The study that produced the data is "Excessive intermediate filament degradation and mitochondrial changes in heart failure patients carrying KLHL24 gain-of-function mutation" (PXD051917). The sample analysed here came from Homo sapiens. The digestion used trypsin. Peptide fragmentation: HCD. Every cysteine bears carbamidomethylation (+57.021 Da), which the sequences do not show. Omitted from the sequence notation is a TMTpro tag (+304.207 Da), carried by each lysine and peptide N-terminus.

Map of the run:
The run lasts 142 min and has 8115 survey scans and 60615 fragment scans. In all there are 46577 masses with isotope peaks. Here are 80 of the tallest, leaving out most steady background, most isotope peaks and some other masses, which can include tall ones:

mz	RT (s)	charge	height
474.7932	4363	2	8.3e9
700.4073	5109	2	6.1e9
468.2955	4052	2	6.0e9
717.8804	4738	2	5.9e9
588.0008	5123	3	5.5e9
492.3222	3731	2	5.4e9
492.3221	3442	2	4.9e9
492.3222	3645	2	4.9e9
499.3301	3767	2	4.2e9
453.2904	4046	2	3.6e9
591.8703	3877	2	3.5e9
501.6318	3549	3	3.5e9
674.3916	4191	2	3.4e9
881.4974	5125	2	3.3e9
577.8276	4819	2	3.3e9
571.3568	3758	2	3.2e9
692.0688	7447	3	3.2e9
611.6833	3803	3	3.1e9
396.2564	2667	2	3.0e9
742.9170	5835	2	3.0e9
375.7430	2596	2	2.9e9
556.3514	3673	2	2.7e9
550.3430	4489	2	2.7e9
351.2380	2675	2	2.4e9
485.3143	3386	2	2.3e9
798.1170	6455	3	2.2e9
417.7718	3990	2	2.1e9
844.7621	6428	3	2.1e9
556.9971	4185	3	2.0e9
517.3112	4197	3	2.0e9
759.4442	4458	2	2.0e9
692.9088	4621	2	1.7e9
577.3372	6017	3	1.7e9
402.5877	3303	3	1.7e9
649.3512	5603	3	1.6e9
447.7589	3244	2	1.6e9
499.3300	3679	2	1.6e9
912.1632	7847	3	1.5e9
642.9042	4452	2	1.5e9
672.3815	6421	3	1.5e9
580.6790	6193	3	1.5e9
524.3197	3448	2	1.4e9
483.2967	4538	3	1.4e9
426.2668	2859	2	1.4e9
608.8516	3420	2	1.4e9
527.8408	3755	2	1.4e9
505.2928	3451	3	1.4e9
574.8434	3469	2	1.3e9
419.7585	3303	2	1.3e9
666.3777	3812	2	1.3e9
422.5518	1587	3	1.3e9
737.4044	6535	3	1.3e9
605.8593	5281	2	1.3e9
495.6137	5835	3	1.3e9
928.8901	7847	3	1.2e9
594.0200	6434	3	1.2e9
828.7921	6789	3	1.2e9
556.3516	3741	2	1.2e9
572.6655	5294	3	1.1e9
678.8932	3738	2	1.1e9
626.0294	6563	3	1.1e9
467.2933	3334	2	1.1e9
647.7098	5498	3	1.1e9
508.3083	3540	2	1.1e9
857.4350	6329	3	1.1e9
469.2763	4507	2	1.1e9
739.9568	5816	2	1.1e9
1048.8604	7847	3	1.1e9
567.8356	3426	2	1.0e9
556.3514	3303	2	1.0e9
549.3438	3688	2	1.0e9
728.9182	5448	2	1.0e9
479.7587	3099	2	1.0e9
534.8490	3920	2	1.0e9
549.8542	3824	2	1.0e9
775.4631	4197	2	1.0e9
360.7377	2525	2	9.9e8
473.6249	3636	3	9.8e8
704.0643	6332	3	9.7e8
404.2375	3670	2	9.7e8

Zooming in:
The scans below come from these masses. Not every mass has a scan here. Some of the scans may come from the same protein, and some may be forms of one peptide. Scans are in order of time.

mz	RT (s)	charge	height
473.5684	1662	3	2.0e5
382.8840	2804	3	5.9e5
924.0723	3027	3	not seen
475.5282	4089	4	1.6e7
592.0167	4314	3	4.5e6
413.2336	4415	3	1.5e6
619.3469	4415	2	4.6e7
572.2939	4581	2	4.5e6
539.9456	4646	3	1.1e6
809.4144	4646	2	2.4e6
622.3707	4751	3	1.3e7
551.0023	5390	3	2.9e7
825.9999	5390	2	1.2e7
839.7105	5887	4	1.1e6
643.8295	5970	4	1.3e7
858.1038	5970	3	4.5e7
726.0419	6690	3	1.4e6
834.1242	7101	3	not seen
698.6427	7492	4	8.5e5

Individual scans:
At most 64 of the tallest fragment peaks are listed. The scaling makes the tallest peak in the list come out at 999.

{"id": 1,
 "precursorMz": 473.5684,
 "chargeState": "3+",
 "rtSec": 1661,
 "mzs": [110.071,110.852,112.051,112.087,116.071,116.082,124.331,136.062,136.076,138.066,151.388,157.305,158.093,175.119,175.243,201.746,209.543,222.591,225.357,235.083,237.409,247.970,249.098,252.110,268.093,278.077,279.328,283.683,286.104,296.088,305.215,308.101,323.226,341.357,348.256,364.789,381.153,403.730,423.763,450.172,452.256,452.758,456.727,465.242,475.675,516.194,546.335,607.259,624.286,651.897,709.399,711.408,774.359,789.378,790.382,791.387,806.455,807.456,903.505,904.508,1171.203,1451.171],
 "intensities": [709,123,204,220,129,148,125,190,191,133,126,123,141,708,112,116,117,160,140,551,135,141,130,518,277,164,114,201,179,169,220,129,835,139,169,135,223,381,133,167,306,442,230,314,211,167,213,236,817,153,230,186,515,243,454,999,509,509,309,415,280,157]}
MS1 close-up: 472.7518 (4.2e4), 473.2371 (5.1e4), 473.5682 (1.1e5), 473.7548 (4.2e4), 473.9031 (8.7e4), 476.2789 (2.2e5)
Match: unknown

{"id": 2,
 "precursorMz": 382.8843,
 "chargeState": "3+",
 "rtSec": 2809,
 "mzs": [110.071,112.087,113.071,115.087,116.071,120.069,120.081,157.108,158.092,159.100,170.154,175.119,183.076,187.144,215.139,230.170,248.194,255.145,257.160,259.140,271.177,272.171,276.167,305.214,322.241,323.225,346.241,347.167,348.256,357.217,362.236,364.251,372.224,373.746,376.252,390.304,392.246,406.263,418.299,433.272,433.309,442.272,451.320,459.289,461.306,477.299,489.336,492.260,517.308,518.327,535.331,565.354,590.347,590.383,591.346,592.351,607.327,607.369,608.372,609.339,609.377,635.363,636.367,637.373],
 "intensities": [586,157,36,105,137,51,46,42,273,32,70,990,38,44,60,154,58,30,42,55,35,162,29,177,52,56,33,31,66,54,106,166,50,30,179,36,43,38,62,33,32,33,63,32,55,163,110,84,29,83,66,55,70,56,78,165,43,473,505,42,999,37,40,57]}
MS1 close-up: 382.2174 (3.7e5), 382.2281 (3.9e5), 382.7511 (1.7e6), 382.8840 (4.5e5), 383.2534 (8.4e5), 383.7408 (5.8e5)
Match: GVGHSMVR - 0.95
Annotation: Imm-H at 110.071, Imm-R-NH3 at 112.087, y1-H2O+ at 157.108, y1-NH3+ at 158.092, y1+ at 175.119, y2-NH3+ at 257.160, intact tag at 305.214, b1+ at 362.236, a2+ at 433.309, b2+ at 461.306, y4+ at 492.260, b3+ at 518.327, b4-H2O+ at 637.373

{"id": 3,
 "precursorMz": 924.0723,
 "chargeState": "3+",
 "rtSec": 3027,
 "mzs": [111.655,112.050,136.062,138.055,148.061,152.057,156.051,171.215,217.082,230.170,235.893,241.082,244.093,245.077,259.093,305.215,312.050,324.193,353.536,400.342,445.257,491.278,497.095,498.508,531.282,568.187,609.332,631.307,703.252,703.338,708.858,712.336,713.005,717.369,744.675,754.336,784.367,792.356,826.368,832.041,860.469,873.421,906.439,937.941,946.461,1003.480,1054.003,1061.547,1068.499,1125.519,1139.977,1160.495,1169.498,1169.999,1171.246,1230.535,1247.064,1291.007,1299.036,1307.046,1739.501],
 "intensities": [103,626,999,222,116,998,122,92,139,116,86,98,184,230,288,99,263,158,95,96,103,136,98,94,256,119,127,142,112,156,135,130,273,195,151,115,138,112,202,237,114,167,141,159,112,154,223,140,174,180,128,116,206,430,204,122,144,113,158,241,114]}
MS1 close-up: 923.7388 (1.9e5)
Match: ADRLEGDRSEGSGQENENEDEE via the M+1 peak - 0.90
Annotation: y1+ at 148.061, y2-H2O+ at 259.093, intact tag at 305.215, b3++ at 324.193, b5++ at 445.257, b2+ at 491.278, b7++ at 531.282, b8++ at 609.332, b10-NH3++ at 708.858, b10++ at 717.369, b14-NH3++ at 873.421, b15-NH3++ at 937.941, b15++ at 946.461, b16++ at 1003.480, b7+ at 1061.547, y20++ at 1139.977, b20++ at 1247.064

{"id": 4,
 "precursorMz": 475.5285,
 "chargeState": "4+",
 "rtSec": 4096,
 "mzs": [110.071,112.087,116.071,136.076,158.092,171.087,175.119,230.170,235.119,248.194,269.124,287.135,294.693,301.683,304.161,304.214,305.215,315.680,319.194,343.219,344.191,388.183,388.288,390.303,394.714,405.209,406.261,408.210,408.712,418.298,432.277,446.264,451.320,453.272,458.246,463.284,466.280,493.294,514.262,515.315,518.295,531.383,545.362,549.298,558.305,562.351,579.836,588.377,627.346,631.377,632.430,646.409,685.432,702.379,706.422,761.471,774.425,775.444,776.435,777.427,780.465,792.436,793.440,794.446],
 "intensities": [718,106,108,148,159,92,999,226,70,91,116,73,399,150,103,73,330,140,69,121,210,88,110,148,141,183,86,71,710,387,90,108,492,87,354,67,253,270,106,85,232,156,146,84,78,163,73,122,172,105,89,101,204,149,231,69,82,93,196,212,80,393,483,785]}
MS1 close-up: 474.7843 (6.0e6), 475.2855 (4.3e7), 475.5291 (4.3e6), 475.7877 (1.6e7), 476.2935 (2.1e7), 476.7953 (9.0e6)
Match: TSHGEVISVPHK - 0.99
Annotation: Imm-H at 110.071, y2++ at 294.693, intact tag at 305.215, b3++ at 315.680, y3++ at 343.219, b4++ at 344.191, b1+ at 406.261, b5++ at 408.712, y1+ at 451.320, b6++ at 458.246, b2+ at 493.294, b8-H2O++ at 549.298, b8++ at 558.305, y2+ at 588.377, y3+ at 685.432

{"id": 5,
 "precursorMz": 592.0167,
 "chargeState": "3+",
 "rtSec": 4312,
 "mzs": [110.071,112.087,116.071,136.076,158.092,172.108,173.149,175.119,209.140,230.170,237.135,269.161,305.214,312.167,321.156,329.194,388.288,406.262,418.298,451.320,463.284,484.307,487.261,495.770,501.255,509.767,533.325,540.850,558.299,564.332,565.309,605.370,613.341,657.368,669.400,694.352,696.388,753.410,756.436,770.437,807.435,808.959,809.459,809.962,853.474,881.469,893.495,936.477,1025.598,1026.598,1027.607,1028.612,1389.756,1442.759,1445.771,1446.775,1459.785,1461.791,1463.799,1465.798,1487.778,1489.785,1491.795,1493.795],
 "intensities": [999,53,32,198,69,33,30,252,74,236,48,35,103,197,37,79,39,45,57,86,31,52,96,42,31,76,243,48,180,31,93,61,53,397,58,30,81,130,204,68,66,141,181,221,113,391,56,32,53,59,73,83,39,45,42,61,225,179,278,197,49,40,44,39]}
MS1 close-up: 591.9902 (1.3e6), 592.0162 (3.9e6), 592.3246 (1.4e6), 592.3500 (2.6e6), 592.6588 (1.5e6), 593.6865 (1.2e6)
Match: TKEIEQVYR - 0.90
Annotation: Imm-R-NH3 at 112.087, Imm-Y at 136.076, y1-NH3+ at 158.092, y1+ at 175.119, intact tag at 305.214, y2-NH3+ at 321.156, b1+ at 406.262, b3++ at 484.307, b4++ at 540.850, y4+ at 565.309, b5++ at 605.370, b6++ at 669.400, y5+ at 694.352, y6+ at 807.435, y7+ at 936.477
Likely co-fragmented peptide: LDYGQHVVAGTPGR [z=3] - y3+ at 329.194, y5+ at 487.261, b2+ at 533.325, y6+ at 558.299, y7+ at 657.368, b3+ at 696.388, b4+ at 753.410, y8+ at 756.436, b5+ at 881.469, y9+ at 893.495, b11+ at 1445.771

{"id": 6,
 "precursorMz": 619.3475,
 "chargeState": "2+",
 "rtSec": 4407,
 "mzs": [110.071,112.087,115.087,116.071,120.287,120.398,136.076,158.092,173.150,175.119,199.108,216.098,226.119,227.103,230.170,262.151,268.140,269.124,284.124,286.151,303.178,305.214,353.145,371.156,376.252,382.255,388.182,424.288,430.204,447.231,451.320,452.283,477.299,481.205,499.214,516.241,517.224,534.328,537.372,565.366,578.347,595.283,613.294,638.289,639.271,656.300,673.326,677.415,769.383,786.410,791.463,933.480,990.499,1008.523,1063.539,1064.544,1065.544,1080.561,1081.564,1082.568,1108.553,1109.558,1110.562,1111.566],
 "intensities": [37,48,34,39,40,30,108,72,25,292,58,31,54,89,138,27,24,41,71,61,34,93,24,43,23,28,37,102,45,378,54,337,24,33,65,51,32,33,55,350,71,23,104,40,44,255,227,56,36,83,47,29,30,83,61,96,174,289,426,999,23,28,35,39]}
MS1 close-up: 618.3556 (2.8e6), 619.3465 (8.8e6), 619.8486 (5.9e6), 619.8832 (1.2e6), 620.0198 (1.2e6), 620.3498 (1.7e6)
Match: FIPEGSQR - 0.99
Annotation: Imm-R-NH3 at 112.087, y1-NH3+ at 158.092, y1+ at 175.119, internal-PEG at 284.124, y2-NH3+ at 286.151, y2+ at 303.178, intact tag at 305.214, internal-PEGS at 371.156, a1+ at 424.288, y4-NH3+ at 430.204, y4+ at 447.231, b1+ at 452.283, internal-PEGSQ at 499.214, a2+ at 537.372, b2+ at 565.366, y6-NH3+ at 656.300, y6+ at 673.326, y7-NH3+ at 769.383, y7+ at 786.410, b4+ at 791.463

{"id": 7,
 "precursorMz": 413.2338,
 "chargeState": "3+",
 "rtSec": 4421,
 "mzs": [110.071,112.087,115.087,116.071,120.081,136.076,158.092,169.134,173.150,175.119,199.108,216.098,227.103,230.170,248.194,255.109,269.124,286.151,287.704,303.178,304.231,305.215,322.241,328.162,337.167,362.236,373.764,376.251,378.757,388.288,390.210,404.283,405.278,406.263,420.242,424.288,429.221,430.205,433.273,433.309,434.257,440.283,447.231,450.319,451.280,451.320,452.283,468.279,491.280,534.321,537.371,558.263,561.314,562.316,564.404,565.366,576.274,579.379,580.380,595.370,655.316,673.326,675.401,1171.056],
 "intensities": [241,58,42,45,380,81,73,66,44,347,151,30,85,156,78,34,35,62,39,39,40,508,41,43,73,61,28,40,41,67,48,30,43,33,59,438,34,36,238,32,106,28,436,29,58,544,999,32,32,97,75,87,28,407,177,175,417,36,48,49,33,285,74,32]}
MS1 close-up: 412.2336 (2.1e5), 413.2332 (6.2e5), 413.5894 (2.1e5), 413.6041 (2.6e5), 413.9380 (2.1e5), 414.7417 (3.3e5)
Same neutral mass as scan 6, in a different charge state and at about the same time. The peaks in common include that scan's b1+, b2+, y1+, y2+, y4+ and y6+.
Match: FIPEGSQR - 0.99
Annotation: Imm-R-NH3 at 112.087, Imm-F at 120.081, y1-NH3+ at 158.092, y1+ at 175.119, internal-PE-CO at 199.108, internal-SQ at 216.098, internal-PE at 227.103, y2-NH3+ at 286.151, y2+ at 303.178, intact tag at 305.215, y6-H2O++ at 328.162, y6++ at 337.167, y3+ at 390.210, a1+ at 424.288, y4-H2O+ at 429.221, y4-NH3+ at 430.205, y4+ at 447.231, b1+ at 452.283, a2+ at 537.371, y5-H2O+ at 558.263, b2+ at 565.366, y5+ at 576.274, y6-H2O+ at 655.316, y6+ at 673.326

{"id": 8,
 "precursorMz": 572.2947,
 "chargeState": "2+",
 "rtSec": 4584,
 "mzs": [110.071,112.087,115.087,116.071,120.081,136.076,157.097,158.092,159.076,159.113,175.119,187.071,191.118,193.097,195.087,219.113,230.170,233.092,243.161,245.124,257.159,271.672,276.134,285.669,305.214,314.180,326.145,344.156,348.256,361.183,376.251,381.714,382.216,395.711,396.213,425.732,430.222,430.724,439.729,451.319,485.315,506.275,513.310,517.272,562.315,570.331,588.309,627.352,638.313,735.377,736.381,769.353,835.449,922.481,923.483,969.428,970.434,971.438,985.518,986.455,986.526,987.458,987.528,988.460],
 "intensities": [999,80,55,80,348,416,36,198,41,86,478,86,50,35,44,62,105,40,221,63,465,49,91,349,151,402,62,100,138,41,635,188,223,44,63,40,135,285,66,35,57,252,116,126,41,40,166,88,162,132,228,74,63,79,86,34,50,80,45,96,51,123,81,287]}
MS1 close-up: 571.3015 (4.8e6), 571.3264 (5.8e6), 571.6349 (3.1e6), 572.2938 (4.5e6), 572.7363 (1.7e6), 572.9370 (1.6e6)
Match: M[+15.9949]ADMLSR - 0.25
Annotation: Imm-R-NH3 at 112.087, y1-NH3+ at 158.092, y1+ at 175.119, y2-NH3+ at 245.124, intact tag at 305.214, y4+ at 506.275, b3+ at 638.313, b4+ at 769.353

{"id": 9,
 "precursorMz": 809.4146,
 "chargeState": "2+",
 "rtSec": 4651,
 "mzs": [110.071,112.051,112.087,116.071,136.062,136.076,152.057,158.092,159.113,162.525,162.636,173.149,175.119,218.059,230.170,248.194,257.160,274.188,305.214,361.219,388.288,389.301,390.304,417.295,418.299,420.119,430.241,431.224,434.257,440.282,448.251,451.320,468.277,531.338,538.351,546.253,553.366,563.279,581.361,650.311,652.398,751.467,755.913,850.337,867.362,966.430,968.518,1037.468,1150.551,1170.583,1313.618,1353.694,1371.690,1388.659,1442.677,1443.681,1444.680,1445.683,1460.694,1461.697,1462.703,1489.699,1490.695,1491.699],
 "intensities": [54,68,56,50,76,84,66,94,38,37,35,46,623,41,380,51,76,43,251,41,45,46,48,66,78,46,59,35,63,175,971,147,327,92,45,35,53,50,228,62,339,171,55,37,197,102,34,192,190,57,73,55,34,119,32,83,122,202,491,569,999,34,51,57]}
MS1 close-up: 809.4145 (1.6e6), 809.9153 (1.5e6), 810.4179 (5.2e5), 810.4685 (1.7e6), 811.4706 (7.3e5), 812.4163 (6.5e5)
Match: YLAVGCSDSSVR - 0.99
Annotation: Imm-R-NH3 at 112.087, Imm-Y at 136.076, y1-NH3+ at 158.092, y1+ at 175.119, internal-GC at 218.059, y2-NH3+ at 257.160, y2+ at 274.188, intact tag at 305.214, y3+ at 361.219, internal-GCSD at 420.119, y4-H2O+ at 430.241, y4-NH3+ at 431.224, a1+ at 440.282, y4+ at 448.251, b1+ at 468.277, y5-NH3+ at 546.253, a2+ at 553.366, y5+ at 563.279, b2+ at 581.361, y6+ at 650.311, b3+ at 652.398, b4+ at 751.467, y8-NH3+ at 850.337, y8+ at 867.362, y9+ at 966.430, b6+ at 968.518, y10+ at 1037.468, y11+ at 1150.551, b8+ at 1170.583

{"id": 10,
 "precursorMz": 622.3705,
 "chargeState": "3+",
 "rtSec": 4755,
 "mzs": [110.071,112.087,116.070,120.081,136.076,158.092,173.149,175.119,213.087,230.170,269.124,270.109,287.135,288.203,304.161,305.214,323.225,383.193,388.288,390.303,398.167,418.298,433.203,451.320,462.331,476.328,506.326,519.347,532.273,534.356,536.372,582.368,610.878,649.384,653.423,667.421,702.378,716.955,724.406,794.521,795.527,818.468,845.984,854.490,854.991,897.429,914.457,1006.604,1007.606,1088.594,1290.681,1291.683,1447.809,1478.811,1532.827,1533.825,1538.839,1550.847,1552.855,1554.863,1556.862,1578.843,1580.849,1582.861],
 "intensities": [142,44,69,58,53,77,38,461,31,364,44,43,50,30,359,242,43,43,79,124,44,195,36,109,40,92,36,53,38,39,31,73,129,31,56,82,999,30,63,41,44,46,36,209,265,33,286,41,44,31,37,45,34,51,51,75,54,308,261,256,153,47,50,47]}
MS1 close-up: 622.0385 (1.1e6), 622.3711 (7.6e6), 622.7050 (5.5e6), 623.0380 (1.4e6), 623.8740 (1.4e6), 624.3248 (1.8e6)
Match: ITKPDGIVEER - 0.99
Annotation: Imm-R-NH3 at 112.087, y1-NH3+ at 158.092, y1+ at 175.119, internal-PD at 213.087, internal-PDG at 270.109, y2-NH3+ at 287.135, y2+ at 304.161, intact tag at 305.214, internal-PDGI at 383.193, a1+ at 390.303, b1+ at 418.298, y3+ at 433.203, b3++ at 476.328, b2+ at 519.347, y4+ at 532.273, internal-TK at 534.356, b5++ at 582.368, b6++ at 610.878, b7++ at 667.421, y6+ at 702.378, b8++ at 716.955, y10++ at 724.406, y8-NH3+ at 897.429, y8+ at 914.457, y10+ at 1447.809

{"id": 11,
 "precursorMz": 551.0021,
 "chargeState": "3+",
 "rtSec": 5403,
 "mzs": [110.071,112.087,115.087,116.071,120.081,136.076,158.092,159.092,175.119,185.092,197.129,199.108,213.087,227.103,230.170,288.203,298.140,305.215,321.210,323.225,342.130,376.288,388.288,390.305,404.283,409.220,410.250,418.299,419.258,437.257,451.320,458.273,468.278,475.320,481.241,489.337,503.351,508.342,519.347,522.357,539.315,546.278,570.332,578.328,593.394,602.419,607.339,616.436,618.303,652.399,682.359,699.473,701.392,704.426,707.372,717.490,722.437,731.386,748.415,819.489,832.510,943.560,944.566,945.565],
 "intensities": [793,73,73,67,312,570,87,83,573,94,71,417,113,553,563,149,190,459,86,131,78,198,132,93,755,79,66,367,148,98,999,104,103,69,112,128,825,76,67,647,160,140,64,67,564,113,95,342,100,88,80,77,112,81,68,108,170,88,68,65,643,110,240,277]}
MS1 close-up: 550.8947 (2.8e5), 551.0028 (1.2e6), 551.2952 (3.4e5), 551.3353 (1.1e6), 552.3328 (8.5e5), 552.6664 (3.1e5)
Match: VVLTDPEAAK - 0.99
Annotation: internal-PEA at 298.140, intact tag at 305.215, internal-DPE at 342.130, a1+ at 376.288, b1+ at 404.283, y5++ at 410.250, y1+ at 451.320, b2+ at 503.351, y2+ at 522.357, y3+ at 593.394, b3+ at 616.436, b4-H2O+ at 699.473, y4-H2O+ at 704.426, b4+ at 717.490, y4+ at 722.437, y5+ at 819.489, b5+ at 832.510

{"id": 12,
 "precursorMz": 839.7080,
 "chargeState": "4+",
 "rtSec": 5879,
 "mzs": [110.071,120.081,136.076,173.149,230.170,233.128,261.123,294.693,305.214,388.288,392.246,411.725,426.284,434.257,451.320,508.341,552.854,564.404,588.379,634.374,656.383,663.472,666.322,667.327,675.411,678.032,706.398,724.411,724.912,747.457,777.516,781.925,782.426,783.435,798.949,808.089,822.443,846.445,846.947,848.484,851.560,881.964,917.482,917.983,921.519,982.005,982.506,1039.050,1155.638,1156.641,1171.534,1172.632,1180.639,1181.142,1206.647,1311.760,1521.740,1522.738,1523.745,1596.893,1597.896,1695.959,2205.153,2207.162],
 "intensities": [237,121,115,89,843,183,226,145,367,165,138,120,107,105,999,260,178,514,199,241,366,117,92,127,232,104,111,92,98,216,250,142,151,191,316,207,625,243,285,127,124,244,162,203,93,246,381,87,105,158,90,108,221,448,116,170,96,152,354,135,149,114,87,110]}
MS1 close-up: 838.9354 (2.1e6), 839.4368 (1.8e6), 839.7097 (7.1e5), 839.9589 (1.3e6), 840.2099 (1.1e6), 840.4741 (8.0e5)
Match: KNPGVGNGDDEAAELM[+15.9949]QQVNVLK via the M+1 peak - 0.95
Annotation: intact tag at 305.214, b2++ at 426.284, y1+ at 451.320, b5++ at 552.854, y2+ at 564.404, y3+ at 663.472, b9++ at 724.411, b9++ isotope at 724.912, y4+ at 777.516, b10++ at 781.925, b10++ isotope at 782.426, b11++ at 846.445, b11++ isotope at 846.947, b2+ at 851.560, b12++ at 881.964, b13++ at 917.482, b13++ isotope at 917.983, b14++ at 982.005, b14++ isotope at 982.506

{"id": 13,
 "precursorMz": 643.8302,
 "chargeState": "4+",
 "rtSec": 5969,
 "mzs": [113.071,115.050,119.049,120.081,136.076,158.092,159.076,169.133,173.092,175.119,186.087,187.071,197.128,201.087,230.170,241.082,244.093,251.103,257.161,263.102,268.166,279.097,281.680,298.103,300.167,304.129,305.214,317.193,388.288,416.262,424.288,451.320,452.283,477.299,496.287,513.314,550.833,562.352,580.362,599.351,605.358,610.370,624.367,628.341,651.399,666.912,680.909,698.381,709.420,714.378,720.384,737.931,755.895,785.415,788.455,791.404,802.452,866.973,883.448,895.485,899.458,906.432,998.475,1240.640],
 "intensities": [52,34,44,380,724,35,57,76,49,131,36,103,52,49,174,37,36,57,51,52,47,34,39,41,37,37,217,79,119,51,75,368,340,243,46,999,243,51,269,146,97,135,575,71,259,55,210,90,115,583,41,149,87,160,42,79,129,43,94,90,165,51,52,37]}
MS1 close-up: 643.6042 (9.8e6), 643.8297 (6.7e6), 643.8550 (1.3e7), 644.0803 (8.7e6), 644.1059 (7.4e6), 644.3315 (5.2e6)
Match: FFDANYDGKDYDPVAAR - 0.99
Annotation: Imm-F at 120.081, Imm-Y at 136.076, y1-NH3+ at 158.092, internal-DA-CO at 159.076, internal-PV-CO at 169.133, y1+ at 175.119, internal-AN at 186.087, internal-DA at 187.071, internal-PV at 197.128, internal-YD-CO at 251.103, y5++ at 257.161, internal-FD at 263.102, internal-PVA at 268.166, internal-YD at 279.097, y3-NH3+ at 300.167, intact tag at 305.214, y3+ at 317.193, y4+ at 416.262, a1+ at 424.288, b1+ at 452.283, y5-NH3+ at 496.287, y5+ at 513.314, b2+ at 599.351, internal-DGK at 605.358, y6+ at 628.341, y10++ at 698.381, b3+ at 714.378, internal-DGKD at 720.384, y11++ at 755.895, b4+ at 785.415, y7+ at 791.404, b5+ at 899.458, y8+ at 906.432

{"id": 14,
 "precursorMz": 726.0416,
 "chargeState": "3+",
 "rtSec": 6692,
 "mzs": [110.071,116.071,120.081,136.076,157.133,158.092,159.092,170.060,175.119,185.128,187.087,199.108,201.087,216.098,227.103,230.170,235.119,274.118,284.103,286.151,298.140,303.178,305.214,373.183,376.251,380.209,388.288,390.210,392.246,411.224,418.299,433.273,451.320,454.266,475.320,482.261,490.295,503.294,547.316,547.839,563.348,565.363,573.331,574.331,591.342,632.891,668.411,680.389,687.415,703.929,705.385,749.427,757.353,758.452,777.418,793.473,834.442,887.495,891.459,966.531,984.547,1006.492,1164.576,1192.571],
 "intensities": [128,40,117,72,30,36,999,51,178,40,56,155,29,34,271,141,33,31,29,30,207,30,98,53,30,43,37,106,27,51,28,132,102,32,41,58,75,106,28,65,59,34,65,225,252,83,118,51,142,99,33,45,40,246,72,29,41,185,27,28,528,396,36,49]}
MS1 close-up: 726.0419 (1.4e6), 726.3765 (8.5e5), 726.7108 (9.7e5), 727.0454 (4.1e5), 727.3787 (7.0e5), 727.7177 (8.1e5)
Match: QGTWGGDWPEALAISQR - 0.99
Annotation: internal-AL-CO at 157.133, y1-NH3+ at 158.092, Imm-W at 159.092, y1+ at 175.119, internal-AL at 185.128, internal-PE-CO at 199.108, internal-EA at 201.087, internal-SQ at 216.098, internal-PE at 227.103, y2-NH3+ at 286.151, internal-PEA at 298.140, y2+ at 303.178, intact tag at 305.214, y3-NH3+ at 373.183, y3+ at 390.210, internal-PEAL at 411.224, b1+ at 433.273, internal-PEALA at 482.261, b2+ at 490.295, y4+ at 503.294, a3+ at 563.348, b3-H2O+ at 573.331, y5+ at 574.331, b3+ at 591.342, y6+ at 687.415, a4+ at 749.427, y7+ at 758.452, b4+ at 777.418, b5+ at 834.442, y8+ at 887.495, b6+ at 891.459, y9-H2O+ at 966.531, y9+ at 984.547, b7+ at 1006.492, a8+ at 1164.576, b8+ at 1192.571

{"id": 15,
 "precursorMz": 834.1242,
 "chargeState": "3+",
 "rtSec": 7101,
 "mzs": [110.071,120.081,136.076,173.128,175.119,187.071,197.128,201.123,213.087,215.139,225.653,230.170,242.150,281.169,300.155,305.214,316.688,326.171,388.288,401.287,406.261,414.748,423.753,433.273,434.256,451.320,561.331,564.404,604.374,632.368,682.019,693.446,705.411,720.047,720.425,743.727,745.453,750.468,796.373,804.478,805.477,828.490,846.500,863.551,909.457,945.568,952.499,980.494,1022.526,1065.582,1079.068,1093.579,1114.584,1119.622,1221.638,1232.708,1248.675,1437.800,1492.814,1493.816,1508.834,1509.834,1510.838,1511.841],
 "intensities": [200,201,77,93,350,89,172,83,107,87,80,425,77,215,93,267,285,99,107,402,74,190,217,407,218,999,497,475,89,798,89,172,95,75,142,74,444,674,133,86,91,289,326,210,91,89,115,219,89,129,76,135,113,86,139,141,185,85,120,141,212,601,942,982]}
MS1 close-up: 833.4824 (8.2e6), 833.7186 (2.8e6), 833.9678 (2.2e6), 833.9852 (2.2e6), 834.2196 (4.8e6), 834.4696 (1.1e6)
Match: no reliable match
Several fragments fit a peptide of similar m/z: QQALTVSTDPEHRFELALQLGELK [z=4] - y1+ at 451.320, b2+ at 561.331, y2+ at 564.404, b3+ at 632.368, y3+ at 693.446, b4+ at 745.453, y4+ at 750.468, b5+ at 846.500, y5+ at 863.551, b6+ at 945.568, b9+ at 1248.675

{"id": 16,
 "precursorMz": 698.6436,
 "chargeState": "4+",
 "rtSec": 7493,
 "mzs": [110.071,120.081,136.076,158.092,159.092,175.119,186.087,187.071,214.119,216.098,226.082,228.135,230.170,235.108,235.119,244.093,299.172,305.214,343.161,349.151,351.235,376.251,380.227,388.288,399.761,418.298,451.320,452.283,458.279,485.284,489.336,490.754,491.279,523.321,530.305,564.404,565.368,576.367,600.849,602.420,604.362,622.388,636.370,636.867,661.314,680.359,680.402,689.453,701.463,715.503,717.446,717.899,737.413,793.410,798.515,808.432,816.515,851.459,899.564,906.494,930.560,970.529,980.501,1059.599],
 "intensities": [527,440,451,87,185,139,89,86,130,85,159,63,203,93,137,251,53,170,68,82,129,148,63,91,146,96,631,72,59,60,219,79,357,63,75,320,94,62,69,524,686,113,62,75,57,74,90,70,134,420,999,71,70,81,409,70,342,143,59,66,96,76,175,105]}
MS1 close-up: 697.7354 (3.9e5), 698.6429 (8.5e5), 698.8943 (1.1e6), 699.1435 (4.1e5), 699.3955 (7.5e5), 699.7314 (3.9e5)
Match: ADLLVNEINAYAATETPHLK - 0.99
Annotation: Imm-H at 110.071, Imm-Y at 136.076, internal-NA-CO at 158.092, internal-NA at 186.087, internal-VN at 214.119, internal-NE-CO at 216.098, internal-NE-H2O at 226.082, internal-IN at 228.135, internal-AY at 235.108, internal-PH at 235.119, internal-NE at 244.093, internal-INA at 299.172, intact tag at 305.214, internal-VNE at 343.161, internal-NAY at 349.151, y3++ at 351.235, b1+ at 376.251, y4++ at 399.761, y1+ at 451.320, b2+ at 491.279, y2+ at 564.404, a3+ at 576.367, y8++ at 600.849, b3+ at 604.362, y9++ at 636.370, y9++ isotope at 636.867, a4+ at 689.453, y3+ at 701.463, b4+ at 717.446, y10++ at 717.899, y4+ at 798.515, b5+ at 816.515, y5+ at 899.564, b6+ at 930.560, b7+ at 1059.599

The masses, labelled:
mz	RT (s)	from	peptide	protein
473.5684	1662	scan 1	no label	-
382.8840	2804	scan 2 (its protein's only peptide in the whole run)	GVGHSMVR	BRPF1 (rests on one peptide)
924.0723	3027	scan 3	ADRLEGDRSEGSGQENENEDEE via the M+1 peak	DCAF6
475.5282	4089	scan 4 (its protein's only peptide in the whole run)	TSHGEVISVPHK	MTX1 (rests on one peptide)
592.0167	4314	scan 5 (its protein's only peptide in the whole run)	TKEIEQVYR	PPHLN1 (rests on one peptide)
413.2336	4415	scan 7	FIPEGSQR	GBA1
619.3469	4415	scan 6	FIPEGSQR	GBA1
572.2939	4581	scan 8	M[+15.9949]ADMLSR (only a guess)	-
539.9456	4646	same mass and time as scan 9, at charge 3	YLAVGCSDSSVR	DCAF6
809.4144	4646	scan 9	YLAVGCSDSSVR	DCAF6
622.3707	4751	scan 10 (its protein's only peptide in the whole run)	ITKPDGIVEER	HAX1 (rests on one peptide)
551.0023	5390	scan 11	VVLTDPEAAK	GBA1
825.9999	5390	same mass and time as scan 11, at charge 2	VVLTDPEAAK	GBA1
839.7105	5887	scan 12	KNPGVGNGDDEAAELM[+15.9949]QQVNVLK via the M+1 peak	MAPRE1
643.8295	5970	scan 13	FFDANYDGKDYDPVAAR	MAPRE1
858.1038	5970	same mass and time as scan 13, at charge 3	FFDANYDGKDYDPVAAR	MAPRE1
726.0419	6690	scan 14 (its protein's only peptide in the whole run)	QGTWGGDWPEALAISQR	FCGRT (rests on one peptide)
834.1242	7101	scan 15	no label	-
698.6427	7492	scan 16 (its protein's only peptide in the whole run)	ADLLVNEINAYAATETPHLK	CIBAR1 (rests on one peptide)

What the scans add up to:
- Scans 3 and 9: 2 peptides of DDB1- and CUL4-associated factor 6 (DCAF6, Q58WW2). These scans cover residues 206-217 and 839-860 of its 860 residues.
- Scans 6, 7 and 11: 2 peptides of Lysosomal acid glucosylceramidase (GBA1, P04062). These scans cover residues 333-342 and 465-472 of its 536 residues.
- Scans 12 and 13: 2 peptides of Microtubule-associated protein RP/EB family member 1 (MAPRE1, Q15691). These scans cover residues 114-130 and 182-204 of its 268 residues.